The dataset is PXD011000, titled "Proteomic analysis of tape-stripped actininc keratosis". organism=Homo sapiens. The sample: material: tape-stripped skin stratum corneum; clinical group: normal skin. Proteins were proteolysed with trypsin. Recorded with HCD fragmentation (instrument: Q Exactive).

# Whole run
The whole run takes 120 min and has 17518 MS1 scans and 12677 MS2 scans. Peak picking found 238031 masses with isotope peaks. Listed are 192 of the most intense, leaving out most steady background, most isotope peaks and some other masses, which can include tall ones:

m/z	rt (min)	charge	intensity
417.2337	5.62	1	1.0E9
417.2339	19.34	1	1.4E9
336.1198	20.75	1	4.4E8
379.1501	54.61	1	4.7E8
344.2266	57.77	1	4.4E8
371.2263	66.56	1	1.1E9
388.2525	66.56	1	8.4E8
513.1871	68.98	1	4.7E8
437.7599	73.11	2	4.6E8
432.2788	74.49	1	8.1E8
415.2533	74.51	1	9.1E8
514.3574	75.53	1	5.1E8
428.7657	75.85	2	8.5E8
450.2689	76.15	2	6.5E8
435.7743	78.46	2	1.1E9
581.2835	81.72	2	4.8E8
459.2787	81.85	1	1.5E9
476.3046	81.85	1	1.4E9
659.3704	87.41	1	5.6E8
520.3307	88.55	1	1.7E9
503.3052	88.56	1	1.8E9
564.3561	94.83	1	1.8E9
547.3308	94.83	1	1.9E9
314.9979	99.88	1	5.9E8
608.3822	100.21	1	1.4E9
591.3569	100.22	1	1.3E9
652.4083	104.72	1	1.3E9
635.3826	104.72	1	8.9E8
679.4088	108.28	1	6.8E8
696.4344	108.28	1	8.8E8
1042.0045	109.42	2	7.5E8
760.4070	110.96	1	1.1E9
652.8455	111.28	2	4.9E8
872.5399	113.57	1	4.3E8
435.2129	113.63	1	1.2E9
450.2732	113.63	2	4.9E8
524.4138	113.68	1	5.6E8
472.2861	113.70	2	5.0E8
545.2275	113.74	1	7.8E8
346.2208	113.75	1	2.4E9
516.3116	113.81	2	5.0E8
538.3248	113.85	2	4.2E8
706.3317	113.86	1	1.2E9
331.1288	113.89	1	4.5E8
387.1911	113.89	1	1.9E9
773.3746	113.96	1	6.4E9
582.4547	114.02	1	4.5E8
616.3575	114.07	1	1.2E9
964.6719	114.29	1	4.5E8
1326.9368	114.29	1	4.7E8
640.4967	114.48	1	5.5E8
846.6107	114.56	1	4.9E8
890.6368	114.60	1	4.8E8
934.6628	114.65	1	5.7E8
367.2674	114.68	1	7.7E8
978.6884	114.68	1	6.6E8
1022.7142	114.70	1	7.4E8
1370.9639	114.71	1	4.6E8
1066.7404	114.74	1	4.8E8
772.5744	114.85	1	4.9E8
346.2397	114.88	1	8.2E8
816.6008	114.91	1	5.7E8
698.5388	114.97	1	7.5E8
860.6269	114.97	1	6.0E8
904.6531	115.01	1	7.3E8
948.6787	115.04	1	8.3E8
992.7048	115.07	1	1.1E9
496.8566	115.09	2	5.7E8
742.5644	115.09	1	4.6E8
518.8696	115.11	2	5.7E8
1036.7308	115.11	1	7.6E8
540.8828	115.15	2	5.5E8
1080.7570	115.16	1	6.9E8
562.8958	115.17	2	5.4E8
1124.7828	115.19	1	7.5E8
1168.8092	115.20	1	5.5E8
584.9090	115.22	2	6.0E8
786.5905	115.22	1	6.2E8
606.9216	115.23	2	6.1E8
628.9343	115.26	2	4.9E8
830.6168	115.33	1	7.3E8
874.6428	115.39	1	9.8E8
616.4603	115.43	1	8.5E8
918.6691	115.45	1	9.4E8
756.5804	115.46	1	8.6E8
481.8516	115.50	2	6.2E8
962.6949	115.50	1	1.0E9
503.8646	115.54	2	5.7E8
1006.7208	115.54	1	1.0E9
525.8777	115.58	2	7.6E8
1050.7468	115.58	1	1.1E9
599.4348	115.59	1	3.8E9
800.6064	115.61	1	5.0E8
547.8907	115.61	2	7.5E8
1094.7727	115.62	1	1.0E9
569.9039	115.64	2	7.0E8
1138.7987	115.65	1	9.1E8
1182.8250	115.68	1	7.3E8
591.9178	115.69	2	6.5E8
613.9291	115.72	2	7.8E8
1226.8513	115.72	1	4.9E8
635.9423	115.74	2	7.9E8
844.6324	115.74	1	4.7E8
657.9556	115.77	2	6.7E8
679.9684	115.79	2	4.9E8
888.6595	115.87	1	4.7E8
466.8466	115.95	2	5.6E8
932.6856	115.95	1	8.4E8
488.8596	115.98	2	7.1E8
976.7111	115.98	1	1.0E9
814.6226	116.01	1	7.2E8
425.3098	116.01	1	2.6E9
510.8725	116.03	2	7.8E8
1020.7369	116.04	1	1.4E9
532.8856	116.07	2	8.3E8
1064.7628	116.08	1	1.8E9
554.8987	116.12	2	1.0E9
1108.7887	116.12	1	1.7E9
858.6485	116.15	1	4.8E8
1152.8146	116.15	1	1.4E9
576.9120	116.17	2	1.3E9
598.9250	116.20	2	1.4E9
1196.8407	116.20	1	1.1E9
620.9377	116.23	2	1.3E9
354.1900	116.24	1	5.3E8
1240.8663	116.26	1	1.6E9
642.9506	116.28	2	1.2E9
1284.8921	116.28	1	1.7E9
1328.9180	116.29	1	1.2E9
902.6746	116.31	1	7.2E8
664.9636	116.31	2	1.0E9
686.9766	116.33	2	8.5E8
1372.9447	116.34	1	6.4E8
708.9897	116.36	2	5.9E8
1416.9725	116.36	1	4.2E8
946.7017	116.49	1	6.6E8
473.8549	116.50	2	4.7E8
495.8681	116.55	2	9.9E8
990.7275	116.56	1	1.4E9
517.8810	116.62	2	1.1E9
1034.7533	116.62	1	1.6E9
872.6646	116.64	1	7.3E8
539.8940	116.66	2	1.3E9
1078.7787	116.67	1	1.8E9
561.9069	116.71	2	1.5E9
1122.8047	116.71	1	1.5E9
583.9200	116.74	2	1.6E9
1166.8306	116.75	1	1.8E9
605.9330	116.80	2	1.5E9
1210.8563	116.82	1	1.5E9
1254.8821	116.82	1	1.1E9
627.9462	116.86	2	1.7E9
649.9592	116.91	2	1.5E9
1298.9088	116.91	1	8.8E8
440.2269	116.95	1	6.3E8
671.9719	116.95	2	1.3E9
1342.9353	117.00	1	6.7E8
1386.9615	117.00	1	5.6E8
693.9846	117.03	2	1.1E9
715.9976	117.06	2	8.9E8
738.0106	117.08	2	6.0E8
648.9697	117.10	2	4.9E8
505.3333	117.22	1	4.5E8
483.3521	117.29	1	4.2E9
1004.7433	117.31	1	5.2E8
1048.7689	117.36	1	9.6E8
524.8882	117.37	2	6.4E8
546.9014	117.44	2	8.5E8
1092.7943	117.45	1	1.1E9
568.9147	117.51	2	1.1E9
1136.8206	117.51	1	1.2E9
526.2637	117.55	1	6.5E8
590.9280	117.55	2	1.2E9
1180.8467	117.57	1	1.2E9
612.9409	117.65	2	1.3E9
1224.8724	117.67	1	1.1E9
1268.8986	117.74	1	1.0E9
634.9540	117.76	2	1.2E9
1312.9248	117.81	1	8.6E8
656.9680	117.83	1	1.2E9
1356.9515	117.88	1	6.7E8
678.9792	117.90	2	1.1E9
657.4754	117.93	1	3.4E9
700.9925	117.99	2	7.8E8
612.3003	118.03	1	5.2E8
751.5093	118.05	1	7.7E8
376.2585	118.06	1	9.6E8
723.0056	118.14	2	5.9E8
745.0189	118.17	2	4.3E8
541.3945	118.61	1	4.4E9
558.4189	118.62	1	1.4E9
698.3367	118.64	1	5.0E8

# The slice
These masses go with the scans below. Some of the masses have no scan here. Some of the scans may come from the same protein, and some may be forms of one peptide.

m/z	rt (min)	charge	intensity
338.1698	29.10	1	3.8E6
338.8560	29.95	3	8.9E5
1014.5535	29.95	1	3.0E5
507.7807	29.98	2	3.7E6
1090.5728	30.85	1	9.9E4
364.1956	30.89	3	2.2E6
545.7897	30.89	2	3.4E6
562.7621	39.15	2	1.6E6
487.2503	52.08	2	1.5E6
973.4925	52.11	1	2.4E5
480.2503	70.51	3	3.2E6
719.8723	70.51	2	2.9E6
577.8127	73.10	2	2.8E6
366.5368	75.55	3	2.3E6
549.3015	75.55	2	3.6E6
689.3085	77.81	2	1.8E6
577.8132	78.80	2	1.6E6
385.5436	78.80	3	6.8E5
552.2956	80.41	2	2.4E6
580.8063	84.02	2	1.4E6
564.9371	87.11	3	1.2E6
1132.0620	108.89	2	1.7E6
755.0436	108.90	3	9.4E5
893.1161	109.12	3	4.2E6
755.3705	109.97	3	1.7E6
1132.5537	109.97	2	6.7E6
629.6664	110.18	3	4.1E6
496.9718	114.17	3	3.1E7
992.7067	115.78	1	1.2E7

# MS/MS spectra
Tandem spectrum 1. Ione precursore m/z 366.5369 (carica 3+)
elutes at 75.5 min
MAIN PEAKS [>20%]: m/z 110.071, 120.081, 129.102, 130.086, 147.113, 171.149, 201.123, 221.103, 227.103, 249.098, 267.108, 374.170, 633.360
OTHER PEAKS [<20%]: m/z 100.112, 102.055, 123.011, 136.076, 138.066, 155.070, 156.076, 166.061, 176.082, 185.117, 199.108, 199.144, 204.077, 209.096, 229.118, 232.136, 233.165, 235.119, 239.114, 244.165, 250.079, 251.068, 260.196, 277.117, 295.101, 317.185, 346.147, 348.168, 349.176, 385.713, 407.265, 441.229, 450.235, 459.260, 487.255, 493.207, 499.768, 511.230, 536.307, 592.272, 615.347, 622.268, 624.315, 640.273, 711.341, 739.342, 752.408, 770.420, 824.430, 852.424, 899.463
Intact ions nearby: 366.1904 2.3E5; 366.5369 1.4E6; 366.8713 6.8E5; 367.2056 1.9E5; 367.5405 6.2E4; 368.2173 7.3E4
Annotated peaks:
147.11,y1 +K
260.20,y2 +L
407.27,y3 +F
536.31,y4 +E
633.36,y5 +P
317.19,y5²⁺
770.42,y6 +H
385.71,y6²⁺
899.46,y7 +E
450.24,y7²⁺
499.77,y8²⁺ +V
199.14,b2 +VV
129.10,y1-H2O
130.09,y1-NH3
615.35,y5-H2O
752.41,y6-H2O
441.23,y7-H2O²⁺
171.15,a2
199.11,PE-CO internal
201.12,VE-CO internal
227.10,PE internal
229.12,VE internal
235.12,HP internal
239.11,EH-CO internal
249.10,EH-H2O internal
267.11,EH internal
277.12,EF internal
374.17,PEF internal
487.26,PEFL internal
493.21,EHPE internal
511.23,HPEF internal
102.06,immonium E
110.07,immonium H
120.08,immonium F
Candidate: VVEHPEFLK
Confidence: confident

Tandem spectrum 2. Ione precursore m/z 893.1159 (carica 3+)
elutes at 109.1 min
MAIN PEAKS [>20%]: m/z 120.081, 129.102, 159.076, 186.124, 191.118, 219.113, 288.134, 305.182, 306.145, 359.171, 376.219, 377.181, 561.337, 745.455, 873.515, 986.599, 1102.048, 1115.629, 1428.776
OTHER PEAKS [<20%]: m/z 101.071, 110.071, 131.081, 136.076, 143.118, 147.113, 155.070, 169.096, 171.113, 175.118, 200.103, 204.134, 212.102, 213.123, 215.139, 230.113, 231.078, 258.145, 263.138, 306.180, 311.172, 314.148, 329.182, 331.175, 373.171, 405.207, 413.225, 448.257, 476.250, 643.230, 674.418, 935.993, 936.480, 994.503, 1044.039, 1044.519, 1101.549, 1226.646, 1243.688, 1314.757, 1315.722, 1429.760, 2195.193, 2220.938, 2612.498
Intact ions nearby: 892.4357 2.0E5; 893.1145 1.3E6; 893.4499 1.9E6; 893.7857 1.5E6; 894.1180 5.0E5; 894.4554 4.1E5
Annotated peaks:
147.11,y1 +K
204.13,y2 +G
305.18,y3 +T
376.22,y4 +A
561.34,y5 +K[+57.0215]
674.42,y6 +L
745.46,y7 +A
873.52,y9 +GA
986.60,y10 +L
1428.78,y14
935.99,y19²⁺
1044.04,y21²⁺ +TD
1101.55,y22²⁺ +D
219.11,b2 +AF
306.15,b3 +S
377.18,b4 +A
476.25,b5 +V
129.10,y1-H2O
186.12,y2-H2O
288.13,b3-H2O
359.17,b4-H2O
191.12,a2
448.26,a5
131.08,SA-CO internal
143.12,AV-CO internal
159.08,SA internal
171.11,AV internal
200.10,AQ internal
212.10,ATG-H2O internal
215.14,TI internal
230.11,ATG internal
258.15,SAV internal
311.17,TIN-H2O internal
314.15,NAQ internal
329.18,TIN internal
373.17,SAVD internal
101.07,immonium Q
120.08,immonium F
1102.05,y22²⁺ iso1
Candidate: AFSAVDTDGNGTINAQELGAALK[+57.0215]ATGK
Confidence: probable

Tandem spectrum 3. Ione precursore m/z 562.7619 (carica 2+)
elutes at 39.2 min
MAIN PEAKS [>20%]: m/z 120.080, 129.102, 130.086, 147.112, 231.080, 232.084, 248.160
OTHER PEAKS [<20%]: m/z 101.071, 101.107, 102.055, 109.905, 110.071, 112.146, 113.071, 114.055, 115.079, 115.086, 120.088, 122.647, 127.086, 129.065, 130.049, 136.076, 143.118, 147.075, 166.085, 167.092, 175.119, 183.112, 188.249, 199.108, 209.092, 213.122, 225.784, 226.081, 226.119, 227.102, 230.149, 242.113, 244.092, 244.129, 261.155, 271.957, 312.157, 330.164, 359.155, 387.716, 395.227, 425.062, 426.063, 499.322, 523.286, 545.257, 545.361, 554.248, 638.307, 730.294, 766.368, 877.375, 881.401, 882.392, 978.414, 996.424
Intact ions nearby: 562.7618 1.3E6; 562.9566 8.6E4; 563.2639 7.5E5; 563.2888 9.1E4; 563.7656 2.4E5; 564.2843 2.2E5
Annotated peaks:
147.11,y1 +K
248.16,y2 +T
395.23,y3 +F
523.29,y5 +GA
638.31,y6 +D
766.37,y7 +Q
881.40,y8 +D
996.42,y9 +D
244.13,b2 +KD
359.16,b3 +D
730.29,b7
978.41,b9 +FT
129.10,y1-H2O
130.09,y1-NH3
230.15,y2-H2O
226.12,b2-H2O
227.10,b2-NH3
101.11,a1
554.25,prec-NH3²⁺
129.07,GA internal
244.09,DQ internal
101.07,immonium Q
120.08,immonium F
Candidate: KDDQDGAFTK
Confidence: confident

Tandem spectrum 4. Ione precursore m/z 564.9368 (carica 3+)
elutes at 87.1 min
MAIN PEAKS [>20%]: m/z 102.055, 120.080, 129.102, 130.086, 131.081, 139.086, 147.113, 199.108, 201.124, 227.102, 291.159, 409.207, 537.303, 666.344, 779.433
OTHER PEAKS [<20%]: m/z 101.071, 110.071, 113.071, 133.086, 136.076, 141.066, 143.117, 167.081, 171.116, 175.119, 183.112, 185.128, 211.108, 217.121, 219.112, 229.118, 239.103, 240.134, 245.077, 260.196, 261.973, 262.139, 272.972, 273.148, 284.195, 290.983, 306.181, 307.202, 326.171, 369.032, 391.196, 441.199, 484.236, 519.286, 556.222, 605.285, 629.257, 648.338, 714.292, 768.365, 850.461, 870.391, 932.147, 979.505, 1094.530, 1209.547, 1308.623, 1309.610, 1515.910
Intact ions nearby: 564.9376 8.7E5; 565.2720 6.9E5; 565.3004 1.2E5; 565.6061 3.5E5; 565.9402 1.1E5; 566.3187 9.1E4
Annotated peaks:
147.11,y1 +K
262.14,y2 +D
409.21,y3 +F
537.30,y4 +K
666.34,y5 +E
779.43,y6 +L
850.46,y7 +A
979.51,y8 +E
1094.53,y9 +D
1209.55,y10 +D
605.29,y10²⁺
1308.62,y11 +V
484.24,b4
714.29,b6 +DD
129.10,y1-H2O
130.09,y1-NH3
391.20,y3-H2O
519.29,y4-H2O
648.34,y5-H2O
131.08,a1
326.17,PEV internal
441.20,PEVD internal
556.22,PEVDD internal
102.06,immonium E
120.08,immonium F
Candidate: [+57.0215]-TPEVDDEALEKFDK
Confidence: possible
Next best: TPE[+57.0215]VDDEALEKFDK (unlikely)

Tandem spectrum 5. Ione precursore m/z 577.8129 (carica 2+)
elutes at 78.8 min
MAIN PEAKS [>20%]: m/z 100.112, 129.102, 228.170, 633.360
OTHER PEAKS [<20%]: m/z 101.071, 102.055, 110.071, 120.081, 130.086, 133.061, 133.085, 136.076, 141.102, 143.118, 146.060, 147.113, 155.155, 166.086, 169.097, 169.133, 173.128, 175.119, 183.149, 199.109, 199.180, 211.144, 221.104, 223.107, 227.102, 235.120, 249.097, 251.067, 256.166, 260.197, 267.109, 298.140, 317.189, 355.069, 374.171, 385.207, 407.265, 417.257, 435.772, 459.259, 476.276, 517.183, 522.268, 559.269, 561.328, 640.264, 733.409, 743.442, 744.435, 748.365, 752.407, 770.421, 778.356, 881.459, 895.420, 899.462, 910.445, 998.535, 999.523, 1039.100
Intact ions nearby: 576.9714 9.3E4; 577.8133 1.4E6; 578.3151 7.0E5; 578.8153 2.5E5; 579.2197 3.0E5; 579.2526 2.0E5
Compared with scan 1, the neutral mass is about 57.02 Da heavier. The peaks in common include that scan's y1, y2, y3, y5, y5²⁺, y6 and y7. Shifted by that mass: that scan's b2 to 256.17.
Annotated peaks:
147.11,y1 +K
260.20,y2 +L
407.27,y3 +F
633.36,y5 +PE
317.19,y5²⁺
770.42,y6 +H
899.46,y7 +E
998.54,y8 +V
256.17,b2 +[+57.0215]-VV
385.21,b3 +E
522.27,b4 +H
748.37,b6 +PE
895.42,b7 +F
130.09,y1-NH3
752.41,y6-H2O
881.46,y7-H2O
129.10,a1
228.17,a2
199.11,PE-CO internal
227.10,PE internal
235.12,HP internal
249.10,EH-H2O internal
267.11,EH internal
374.17,PEF internal
102.06,immonium E
110.07,immonium H
120.08,immonium F
Candidate: [+57.0215]-VVEHPEFLK
Confidence: probable

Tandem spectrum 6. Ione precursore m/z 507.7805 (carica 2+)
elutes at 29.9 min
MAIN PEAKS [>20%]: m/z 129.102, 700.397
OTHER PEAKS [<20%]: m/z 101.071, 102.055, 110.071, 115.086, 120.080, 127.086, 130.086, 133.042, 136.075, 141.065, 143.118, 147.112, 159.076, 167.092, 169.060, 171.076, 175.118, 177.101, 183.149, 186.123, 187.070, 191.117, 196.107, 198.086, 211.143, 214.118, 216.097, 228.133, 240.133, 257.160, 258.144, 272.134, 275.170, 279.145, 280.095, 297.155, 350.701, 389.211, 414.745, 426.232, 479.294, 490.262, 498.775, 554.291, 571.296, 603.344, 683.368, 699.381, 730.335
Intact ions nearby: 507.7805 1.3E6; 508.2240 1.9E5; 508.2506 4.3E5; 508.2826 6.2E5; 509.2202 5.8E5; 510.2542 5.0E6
Annotated peaks:
147.11,y1 +K
275.17,y2 +Q
389.21,y3 +N
490.26,y4 +T
603.34,y5 +I
700.40,y6 +P
350.70,y6²⁺
414.75,y7²⁺ +K
187.07,b2 +EG
129.10,y1-H2O
130.09,y1-NH3
257.16,y2-H2O
258.14,y2-NH3
683.37,y6-NH3
169.06,b2-H2O
297.16,b3-H2O
102.06,a1
159.08,a2
498.78,prec-H2O²⁺
426.23,PITN internal
554.29,PITNQ internal
101.07,immonium Q
Candidate: EGKPITNQK
Confidence: confident

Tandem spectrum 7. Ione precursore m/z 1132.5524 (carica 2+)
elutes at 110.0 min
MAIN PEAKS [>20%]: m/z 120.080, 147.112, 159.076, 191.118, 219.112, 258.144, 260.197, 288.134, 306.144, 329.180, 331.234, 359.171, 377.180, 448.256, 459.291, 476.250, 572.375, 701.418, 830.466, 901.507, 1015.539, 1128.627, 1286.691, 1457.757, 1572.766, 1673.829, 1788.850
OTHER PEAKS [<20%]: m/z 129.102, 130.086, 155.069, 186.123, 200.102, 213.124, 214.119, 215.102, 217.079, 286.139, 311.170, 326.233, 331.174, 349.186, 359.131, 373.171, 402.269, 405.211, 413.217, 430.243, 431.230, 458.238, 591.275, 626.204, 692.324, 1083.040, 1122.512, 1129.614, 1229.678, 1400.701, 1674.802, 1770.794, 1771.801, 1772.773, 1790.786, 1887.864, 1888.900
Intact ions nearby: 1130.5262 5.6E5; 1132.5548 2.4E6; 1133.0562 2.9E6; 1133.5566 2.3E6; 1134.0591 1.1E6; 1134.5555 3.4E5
Relative to scan 2, this peptide measures about 413.24 Da lighter. Shared peaks include that scan's b2, b3, b4, b5 and y1. Moved by the same mass: scan 2's y14 to 1015.54 (y10 here).
Annotated peaks:
147.11,y1 +K
260.20,y2 +L
331.23,y3 +A
402.27,y4 +A
459.29,y5 +G
572.38,y6 +L
701.42,y7 +E
830.47,y8 +Q[+0.9840]
1015.54,y10 +NA
1128.63,y11 +I
1229.68,y12 +T
1286.69,y13 +G
1457.76,y15 +GN
1673.83,y17 +TD
1788.85,y18 +D
219.11,b2 +AF
306.14,b3 +S
377.18,b4 +A
476.25,b5 +V
591.28,b6 +D
692.32,b7 +T
129.10,y1-H2O
130.09,y1-NH3
288.13,b3-H2O
359.17,b4-H2O
458.24,b5-H2O
191.12,a2
349.19,a4
448.26,a5
159.08,SA internal
200.10,GAA internal
215.10,VD internal
258.14,SAV internal
286.14,AVD internal
311.17,TIN-H2O internal
329.18,TIN internal
373.17,SAVD internal
405.21,FSAV internal
120.08,immonium F
Candidate: AFSAVDTDGNGTINAQ[+0.9840]ELGAALK
Confidence: confident

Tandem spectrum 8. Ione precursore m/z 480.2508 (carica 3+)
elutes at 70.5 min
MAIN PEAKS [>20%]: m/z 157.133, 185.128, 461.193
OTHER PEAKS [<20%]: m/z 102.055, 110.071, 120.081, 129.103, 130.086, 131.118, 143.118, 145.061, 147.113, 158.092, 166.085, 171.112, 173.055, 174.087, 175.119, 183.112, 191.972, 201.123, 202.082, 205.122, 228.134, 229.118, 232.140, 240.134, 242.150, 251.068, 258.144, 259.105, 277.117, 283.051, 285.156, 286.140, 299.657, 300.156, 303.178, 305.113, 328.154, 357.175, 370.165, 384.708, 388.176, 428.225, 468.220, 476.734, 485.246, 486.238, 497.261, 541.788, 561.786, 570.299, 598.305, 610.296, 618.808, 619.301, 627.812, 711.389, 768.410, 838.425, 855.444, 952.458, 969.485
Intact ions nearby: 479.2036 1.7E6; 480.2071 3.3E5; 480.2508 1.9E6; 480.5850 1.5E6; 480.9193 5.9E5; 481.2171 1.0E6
Annotated peaks:
175.12,y1 +R
232.14,y2 +G
303.18,y3 +A
497.26,y4 +H[+57.0215]
598.31,y5 +T
299.66,y5²⁺
711.39,y6 +I
768.41,y7 +G
384.71,y7²⁺
855.44,y8 +S
428.23,y8²⁺
969.49,y9 +N
485.25,y9²⁺
541.79,y10²⁺ +I
570.30,y11²⁺ +G
627.81,y12²⁺ +D
185.13,b2 +AL
300.16,b3 +D
357.18,b4 +G
158.09,y1-NH3
952.46,y9-NH3
476.73,y9-NH3²⁺
561.79,y11-NH3²⁺
618.81,y12-H2O²⁺
619.30,y12-NH3²⁺
157.13,a2
143.12,GI-CO internal
145.06,SG internal
171.11,GI internal
173.06,DG internal
174.09,NS-CO internal
201.12,LD-CO internal
202.08,NS internal
228.13,IN internal
229.12,LD internal
240.13,SGI-H2O internal
258.14,SGI internal
259.11,NSG internal
285.16,GIN internal
286.14,LDG internal
110.07,immonium H
Candidate: ALDGINSGITH[+57.0215]AGR
Confidence: probable

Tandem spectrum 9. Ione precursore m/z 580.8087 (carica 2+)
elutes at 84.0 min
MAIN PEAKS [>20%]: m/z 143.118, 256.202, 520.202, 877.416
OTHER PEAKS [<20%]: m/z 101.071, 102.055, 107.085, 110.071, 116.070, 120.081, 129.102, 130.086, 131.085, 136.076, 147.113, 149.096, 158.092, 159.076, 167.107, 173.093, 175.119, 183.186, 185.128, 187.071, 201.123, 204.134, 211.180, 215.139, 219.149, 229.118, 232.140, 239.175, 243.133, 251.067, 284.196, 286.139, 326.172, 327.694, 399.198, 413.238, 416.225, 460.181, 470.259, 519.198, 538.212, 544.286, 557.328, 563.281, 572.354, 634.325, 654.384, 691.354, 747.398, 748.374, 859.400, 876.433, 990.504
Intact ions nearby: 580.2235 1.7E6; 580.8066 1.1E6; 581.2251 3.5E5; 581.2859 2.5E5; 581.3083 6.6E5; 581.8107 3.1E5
Annotated peaks:
175.12,y1 +R
232.14,y2 +G
416.23,y4 +PS
544.29,y5 +Q
691.35,y6 +F
748.37,y7 +G
877.42,y8 +E
990.50,y9 +L
284.20,b2 +[+57.0215]-IL
413.24,b3 +E
470.26,b4 +G
158.09,y1-NH3
399.20,y4-NH3
859.40,y8-H2O
143.12,a1
256.20,a2
159.08,EG-CO internal
187.07,EG internal
215.14,LE-CO internal
243.13,LE internal
101.07,immonium Q
102.06,immonium E
120.08,immonium F
Candidate: [+57.0215]-ILEGFQPSGR
Confidence: probable

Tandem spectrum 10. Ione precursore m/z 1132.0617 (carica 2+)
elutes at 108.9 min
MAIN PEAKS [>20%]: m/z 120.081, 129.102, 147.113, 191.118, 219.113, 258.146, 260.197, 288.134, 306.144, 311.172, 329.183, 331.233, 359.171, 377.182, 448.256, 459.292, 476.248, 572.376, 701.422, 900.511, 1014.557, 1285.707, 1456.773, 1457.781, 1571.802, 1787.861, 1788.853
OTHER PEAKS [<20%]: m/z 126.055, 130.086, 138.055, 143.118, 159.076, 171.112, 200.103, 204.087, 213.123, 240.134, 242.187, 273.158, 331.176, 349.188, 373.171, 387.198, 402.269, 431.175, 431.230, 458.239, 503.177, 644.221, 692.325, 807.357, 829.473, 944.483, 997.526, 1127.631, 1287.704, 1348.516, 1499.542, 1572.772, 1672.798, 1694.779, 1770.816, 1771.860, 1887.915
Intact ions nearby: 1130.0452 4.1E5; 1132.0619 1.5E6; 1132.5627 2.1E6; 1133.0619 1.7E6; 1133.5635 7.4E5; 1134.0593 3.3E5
Relative to scan 7, this peptide measures about 0.98 Da lighter. The peaks in common include scan 7's b7, y1, y2, y3, y4, y5, y6 and y7. Moved by the same mass: scan 7's y8 to 829.47, y10 to 1014.56, y11 to 1127.63, y13 to 1285.71, y15 to 1456.77.
Annotated peaks:
147.11,y1 +K
260.20,y2 +L
331.23,y3 +A
402.27,y4 +A
459.29,y5 +G
572.38,y6 +L
701.42,y7 +E
829.47,y8 +Q
900.51,y9 +A
1014.56,y10 +N
1127.63,y11 +I
1285.71,y13 +GT
1456.77,y15 +GN
1571.80,y16 +D
1787.86,y18 +DT
219.11,b2 +AF
306.14,b3 +S
377.18,b4 +A
476.25,b5 +V
692.33,b7 +DT
807.36,b8 +D
129.10,y1-H2O
130.09,y1-NH3
242.19,y2-H2O
997.53,y10-NH3
288.13,b3-H2O
359.17,b4-H2O
458.24,b5-H2O
191.12,a2
349.19,a4
448.26,a5
143.12,AV-CO internal
159.08,SA internal
171.11,AV internal
200.10,AQ internal
240.13,SAV-H2O internal
258.15,SAV internal
311.17,TIN-H2O internal
329.18,TIN internal
373.17,SAVD internal
431.18,VDTD internal
120.08,immonium F
1457.78,y15 iso1
1788.85,y18 iso1
Candidate: AFSAVDTDGNGTINAQELGAALK
Confidence: confident

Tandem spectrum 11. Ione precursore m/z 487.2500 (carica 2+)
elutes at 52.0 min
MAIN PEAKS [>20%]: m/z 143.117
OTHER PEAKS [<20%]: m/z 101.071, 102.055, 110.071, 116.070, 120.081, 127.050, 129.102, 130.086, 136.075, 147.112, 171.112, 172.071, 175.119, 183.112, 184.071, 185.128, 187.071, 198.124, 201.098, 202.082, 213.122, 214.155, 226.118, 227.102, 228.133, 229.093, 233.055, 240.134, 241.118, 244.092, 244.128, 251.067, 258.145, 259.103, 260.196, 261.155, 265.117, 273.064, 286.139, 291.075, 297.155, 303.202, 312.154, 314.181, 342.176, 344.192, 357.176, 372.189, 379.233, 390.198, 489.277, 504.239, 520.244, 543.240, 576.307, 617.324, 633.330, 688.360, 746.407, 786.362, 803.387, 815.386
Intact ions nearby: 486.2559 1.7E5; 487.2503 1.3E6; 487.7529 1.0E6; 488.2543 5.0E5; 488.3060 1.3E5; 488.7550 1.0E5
Annotated peaks:
147.11,y1 +K
261.16,y2 +N
390.20,y3 +E
504.24,y4 +N
617.32,y5 +L
688.36,y6 +A
803.39,y7 +D
171.11,b1 +[+57.0215]-I
286.14,b2 +D
357.18,b3 +A
129.10,y1-H2O
130.09,y1-NH3
244.13,y2-NH3
372.19,y3-H2O
786.36,y7-NH3
143.12,a1
258.15,a2
185.13,AL internal
187.07,DA internal
228.13,LN internal
244.09,NE internal
102.06,immonium E
Candidate: [+57.0215]-IDALNENK
Confidence: probable

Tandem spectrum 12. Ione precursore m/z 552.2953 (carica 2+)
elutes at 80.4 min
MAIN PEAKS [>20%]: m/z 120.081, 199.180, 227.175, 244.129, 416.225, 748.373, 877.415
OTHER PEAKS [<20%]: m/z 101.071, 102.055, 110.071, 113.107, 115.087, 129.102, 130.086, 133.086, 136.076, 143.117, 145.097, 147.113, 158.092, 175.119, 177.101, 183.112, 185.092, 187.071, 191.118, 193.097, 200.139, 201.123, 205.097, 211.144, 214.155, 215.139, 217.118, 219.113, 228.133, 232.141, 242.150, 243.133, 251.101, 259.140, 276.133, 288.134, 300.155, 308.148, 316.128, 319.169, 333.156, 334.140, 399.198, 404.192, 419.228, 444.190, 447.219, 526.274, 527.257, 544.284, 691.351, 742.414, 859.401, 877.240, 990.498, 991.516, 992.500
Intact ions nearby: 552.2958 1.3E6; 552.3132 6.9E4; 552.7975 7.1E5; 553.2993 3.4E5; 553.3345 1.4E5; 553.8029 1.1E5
Against scan 9, this peptide measures about 57.03 Da lighter. Shared peaks include that scan's y1, y2, y4, y5, y6, y7, y8 and y9. Shifted by that mass: that scan's b2 to 227.18.
Annotated peaks:
175.12,y1 +R
232.14,y2 +G
319.17,y3 +S
416.23,y4 +P
544.28,y5 +Q
691.35,y6 +F
748.37,y7 +G
877.42,y8 +E
990.50,y9 +L
227.18,b2 +IL
158.09,y1-NH3
399.20,y4-NH3
526.27,y5-H2O
527.26,y5-NH3
859.40,y8-H2O
199.18,a2
177.10,GF-CO internal
185.09,PS internal
187.07,EG internal
205.10,GF internal
215.14,LE-CO internal
243.13,LE internal
276.13,FQ internal
300.16,LEG internal
316.13,EGF-H2O internal
333.16,GFQ internal
334.14,EGF internal
101.07,immonium Q
102.06,immonium E
120.08,immonium F
Candidate: ILEGFQPSGR
Confidence: confident

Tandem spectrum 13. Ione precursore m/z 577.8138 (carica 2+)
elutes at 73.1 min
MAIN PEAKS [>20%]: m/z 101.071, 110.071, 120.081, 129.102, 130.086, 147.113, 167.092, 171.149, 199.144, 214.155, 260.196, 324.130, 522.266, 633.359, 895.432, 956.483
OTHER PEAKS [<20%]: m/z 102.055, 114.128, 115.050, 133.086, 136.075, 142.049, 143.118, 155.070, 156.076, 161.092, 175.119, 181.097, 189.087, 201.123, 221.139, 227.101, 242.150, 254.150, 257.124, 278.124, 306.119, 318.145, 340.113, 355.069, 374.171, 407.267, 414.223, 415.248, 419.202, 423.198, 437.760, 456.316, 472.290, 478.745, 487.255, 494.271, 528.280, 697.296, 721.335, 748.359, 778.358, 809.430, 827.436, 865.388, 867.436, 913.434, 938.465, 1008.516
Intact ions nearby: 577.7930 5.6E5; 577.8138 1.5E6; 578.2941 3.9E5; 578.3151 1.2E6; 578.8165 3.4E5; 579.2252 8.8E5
Same precursor as scan 5, but 6 min earlier. A modification may sit on another residue here, which would move the fragments between the two sites. Recurring here: that scan's b4, b6, b7, y1, y2, y3 and y5.
Annotated peaks:
147.11,y1 +K
260.20,y2 +L
407.27,y3 +F
633.36,y5 +PE
827.44,y6 +H[+57.0215]
414.22,y6²⁺
956.48,y7 +E
478.75,y7²⁺
528.28,y8²⁺ +V
199.14,b2 +VV
522.27,b4 +EH[+57.0215]
748.36,b6 +PE
895.43,b7 +F
1008.52,b8 +L
129.10,y1-H2O
130.09,y1-NH3
809.43,y6-H2O
938.47,y7-H2O
171.15,a2
494.27,a4
867.44,a7
227.10,PE internal
306.12,EH[+57.0215]-H2O internal
324.13,EH[+57.0215] internal
374.17,PEF internal
423.20,VEH[+57.0215] internal
487.26,PEFL internal
102.06,immonium E
110.07,immonium H
120.08,immonium F
Candidate: VVEH[+57.0215]PEFLK
Confidence: likely

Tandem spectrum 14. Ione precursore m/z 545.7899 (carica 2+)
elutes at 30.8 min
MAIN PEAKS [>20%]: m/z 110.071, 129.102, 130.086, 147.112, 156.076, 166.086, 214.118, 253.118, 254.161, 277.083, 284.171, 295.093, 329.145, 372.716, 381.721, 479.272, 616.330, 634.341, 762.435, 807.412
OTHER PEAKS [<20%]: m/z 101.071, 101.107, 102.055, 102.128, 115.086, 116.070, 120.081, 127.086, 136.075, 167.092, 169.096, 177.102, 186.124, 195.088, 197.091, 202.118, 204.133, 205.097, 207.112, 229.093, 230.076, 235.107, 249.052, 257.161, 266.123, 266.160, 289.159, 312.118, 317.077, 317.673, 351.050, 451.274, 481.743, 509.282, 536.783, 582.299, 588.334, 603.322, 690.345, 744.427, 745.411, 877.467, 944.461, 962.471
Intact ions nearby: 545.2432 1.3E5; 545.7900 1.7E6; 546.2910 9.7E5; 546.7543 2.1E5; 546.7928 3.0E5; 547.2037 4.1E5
Annotated peaks:
147.11,y1 +K
284.17,y2 +H
509.28,y4 +PQ
762.44,y6 +PR
381.72,y6²⁺
877.47,y7 +D
214.12,b2 +VN
329.15,b3 +D
582.30,b5 +PR
807.41,b7 +PQ
944.46,b8 +H
129.10,y1-H2O
130.09,y1-NH3
266.16,y2-H2O
745.41,y6-NH3
197.09,b2-NH3
312.12,b3-NH3
186.12,a2
536.78,prec-H2O²⁺
230.08,ND internal
254.16,PR internal
266.12,QH internal
479.27,PRPQ internal
616.33,PRPQH internal
101.07,immonium Q
101.11,immonium K
110.07,immonium H
Candidate: VNDPRPQHK
Confidence: confident

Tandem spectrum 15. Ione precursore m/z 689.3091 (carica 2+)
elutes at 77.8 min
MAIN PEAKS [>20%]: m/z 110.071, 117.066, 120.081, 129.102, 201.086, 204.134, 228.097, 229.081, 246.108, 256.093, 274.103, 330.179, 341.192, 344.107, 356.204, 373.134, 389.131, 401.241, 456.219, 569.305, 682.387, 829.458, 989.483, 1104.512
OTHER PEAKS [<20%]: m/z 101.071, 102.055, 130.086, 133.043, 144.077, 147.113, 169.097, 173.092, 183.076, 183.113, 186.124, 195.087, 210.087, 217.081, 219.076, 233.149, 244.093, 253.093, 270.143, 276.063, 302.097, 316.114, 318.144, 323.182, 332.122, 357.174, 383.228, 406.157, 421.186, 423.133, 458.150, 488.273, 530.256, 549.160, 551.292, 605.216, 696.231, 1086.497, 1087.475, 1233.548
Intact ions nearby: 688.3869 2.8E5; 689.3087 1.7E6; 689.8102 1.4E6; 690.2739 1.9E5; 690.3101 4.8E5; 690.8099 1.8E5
Annotated peaks:
147.11,y1 +K
204.13,y2 +G
341.19,y3 +H
456.22,y4 +D
569.31,y5 +L
682.39,y6 +I
829.46,y7 +F
989.48,y8 +C[+57.0215]
1104.51,y9 +D
1233.55,y10 +E
274.10,b2 +[+57.0215]-SE
389.13,b3 +D
549.16,b4 +C[+57.0215]
696.23,b5 +F
129.10,y1-H2O
130.09,y1-NH3
186.12,y2-H2O
323.18,y3-H2O
551.29,y5-H2O
1086.50,y9-H2O
256.09,b2-H2O
117.07,a1
246.11,a2
195.09,HG internal
253.09,DH internal
276.06,DC[+57.0215] internal
423.13,DC[+57.0215]F internal
102.06,immonium E
110.07,immonium H
120.08,immonium F
133.04,immonium C(cam)
Candidate: [+57.0215]-SEDC[+57.0215]FILDHGK
Confidence: likely
Next best: SE[+57.0215]DC[+57.0215]FILDHGK (unlikely)

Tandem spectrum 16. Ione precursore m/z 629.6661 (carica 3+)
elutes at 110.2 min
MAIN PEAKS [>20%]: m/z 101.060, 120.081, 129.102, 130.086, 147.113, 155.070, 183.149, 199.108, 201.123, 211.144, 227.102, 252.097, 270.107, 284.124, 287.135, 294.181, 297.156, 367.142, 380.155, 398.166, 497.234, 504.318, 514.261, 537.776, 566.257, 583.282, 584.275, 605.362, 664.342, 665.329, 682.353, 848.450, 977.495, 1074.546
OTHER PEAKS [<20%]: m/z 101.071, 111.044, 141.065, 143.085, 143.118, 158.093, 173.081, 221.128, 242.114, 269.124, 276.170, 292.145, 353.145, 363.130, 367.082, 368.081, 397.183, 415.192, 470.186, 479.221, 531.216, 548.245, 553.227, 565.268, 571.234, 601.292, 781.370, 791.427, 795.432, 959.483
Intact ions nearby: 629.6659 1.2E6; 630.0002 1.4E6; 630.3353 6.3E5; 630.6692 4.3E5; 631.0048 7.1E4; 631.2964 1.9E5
Annotated peaks:
147.11,y1 +K
294.18,y2 +F
504.32,y4 +PL
605.36,y5 +T
791.43,y7 +GE
848.45,y8 +G
977.50,y9 +E
1074.55,y10 +P
537.78,y10²⁺
287.14,b2 +[+57.0215]-QT
415.19,b3 +Q
514.26,b4 +V
601.29,b5 +S
129.10,y1-H2O
130.09,y1-NH3
276.17,y2-H2O
959.48,y9-H2O
269.12,b2-H2O
270.11,b2-NH3
397.18,b3-H2O
398.17,b3-NH3
497.23,b4-NH3
583.28,b5-H2O
682.35,b6-H2O
795.43,b7-H2O
158.09,a1
183.15,LP-CO internal
199.11,TP internal
211.14,LP internal
227.10,PE internal
284.12,PEG internal
470.19,PEGGE internal
571.23,PEGGET internal
101.07,immonium Q
120.08,immonium F
Candidate: [+57.0215]-QTQVSVLPEGGETPLFK
Confidence: likely

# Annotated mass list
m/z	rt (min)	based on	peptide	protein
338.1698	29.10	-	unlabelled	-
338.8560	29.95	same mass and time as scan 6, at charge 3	EGKPITNQK	BLMH
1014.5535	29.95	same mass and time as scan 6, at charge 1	EGKPITNQK	BLMH
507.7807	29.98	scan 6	EGKPITNQK	BLMH
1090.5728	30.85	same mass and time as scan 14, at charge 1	VNDPRPQHK	BLMH
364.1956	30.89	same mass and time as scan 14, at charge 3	VNDPRPQHK	BLMH
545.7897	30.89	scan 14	VNDPRPQHK	BLMH
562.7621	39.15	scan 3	KDDQDGAFTK	BLMH
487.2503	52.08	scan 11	[+57.0215]-IDALNENK	LGB of Bos taurus, a contaminant
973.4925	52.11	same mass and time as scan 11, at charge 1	[+57.0215]-IDALNENK	LGB of Bos taurus, a contaminant
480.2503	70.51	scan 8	ALDGINSGITH[+57.0215]AGR	SBSN
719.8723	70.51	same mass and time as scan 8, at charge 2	ALDGINSGITH[+57.0215]AGR	SBSN
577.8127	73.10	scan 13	VVEH[+57.0215]PEFLK (uncertain)	GSN, if the peptide is right
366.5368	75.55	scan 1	VVEHPEFLK	GSN
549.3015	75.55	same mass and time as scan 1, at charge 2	VVEHPEFLK	GSN
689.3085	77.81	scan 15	[+57.0215]-SEDC[+57.0215]FILDHGK (site uncertain)	GSN
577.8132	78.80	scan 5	[+57.0215]-VVEHPEFLK	GSN
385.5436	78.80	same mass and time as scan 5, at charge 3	[+57.0215]-VVEHPEFLK	GSN
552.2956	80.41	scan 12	ILEGFQPSGR	GPLD1
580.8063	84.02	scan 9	[+57.0215]-ILEGFQPSGR	GPLD1
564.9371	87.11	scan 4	[+57.0215]-TPEVDDEALEKFDK (only a guess)	LGB of Bos taurus, a contaminant, if the peptide is right
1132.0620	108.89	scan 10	AFSAVDTDGNGTINAQELGAALK	CALML5
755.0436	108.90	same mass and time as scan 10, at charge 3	AFSAVDTDGNGTINAQELGAALK	CALML5
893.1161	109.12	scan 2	AFSAVDTDGNGTINAQELGAALK[+57.0215]ATGK	CALML5
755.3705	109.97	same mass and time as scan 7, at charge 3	AFSAVDTDGNGTINAQ[+0.9840]ELGAALK	CALML5
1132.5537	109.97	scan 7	AFSAVDTDGNGTINAQ[+0.9840]ELGAALK	CALML5
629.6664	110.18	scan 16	[+57.0215]-QTQVSVLPEGGETPLFK (uncertain)	GSN, if the peptide is right
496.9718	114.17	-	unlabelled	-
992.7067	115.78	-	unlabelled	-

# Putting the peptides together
- Scans 1, 5 and 15: 2 peptides of Gelsolin (GSN, P06396). These scans cover residues 53-61 and 328-338 of its 782 residues. Scans 13 and 16 may belong here too.
- Scans 2, 7 and 10: 2 peptides of Calmodulin-like protein 5 (CALML5, Q9NZT1). These scans cover residues 16-42 of its 146 residues.
- Scans 3, 6 and 14: 3 peptides of Bleomycin hydrolase (BLMH, Q13867). These scans cover residues 60-68, 271-279 and 382-391 of its 455 residues.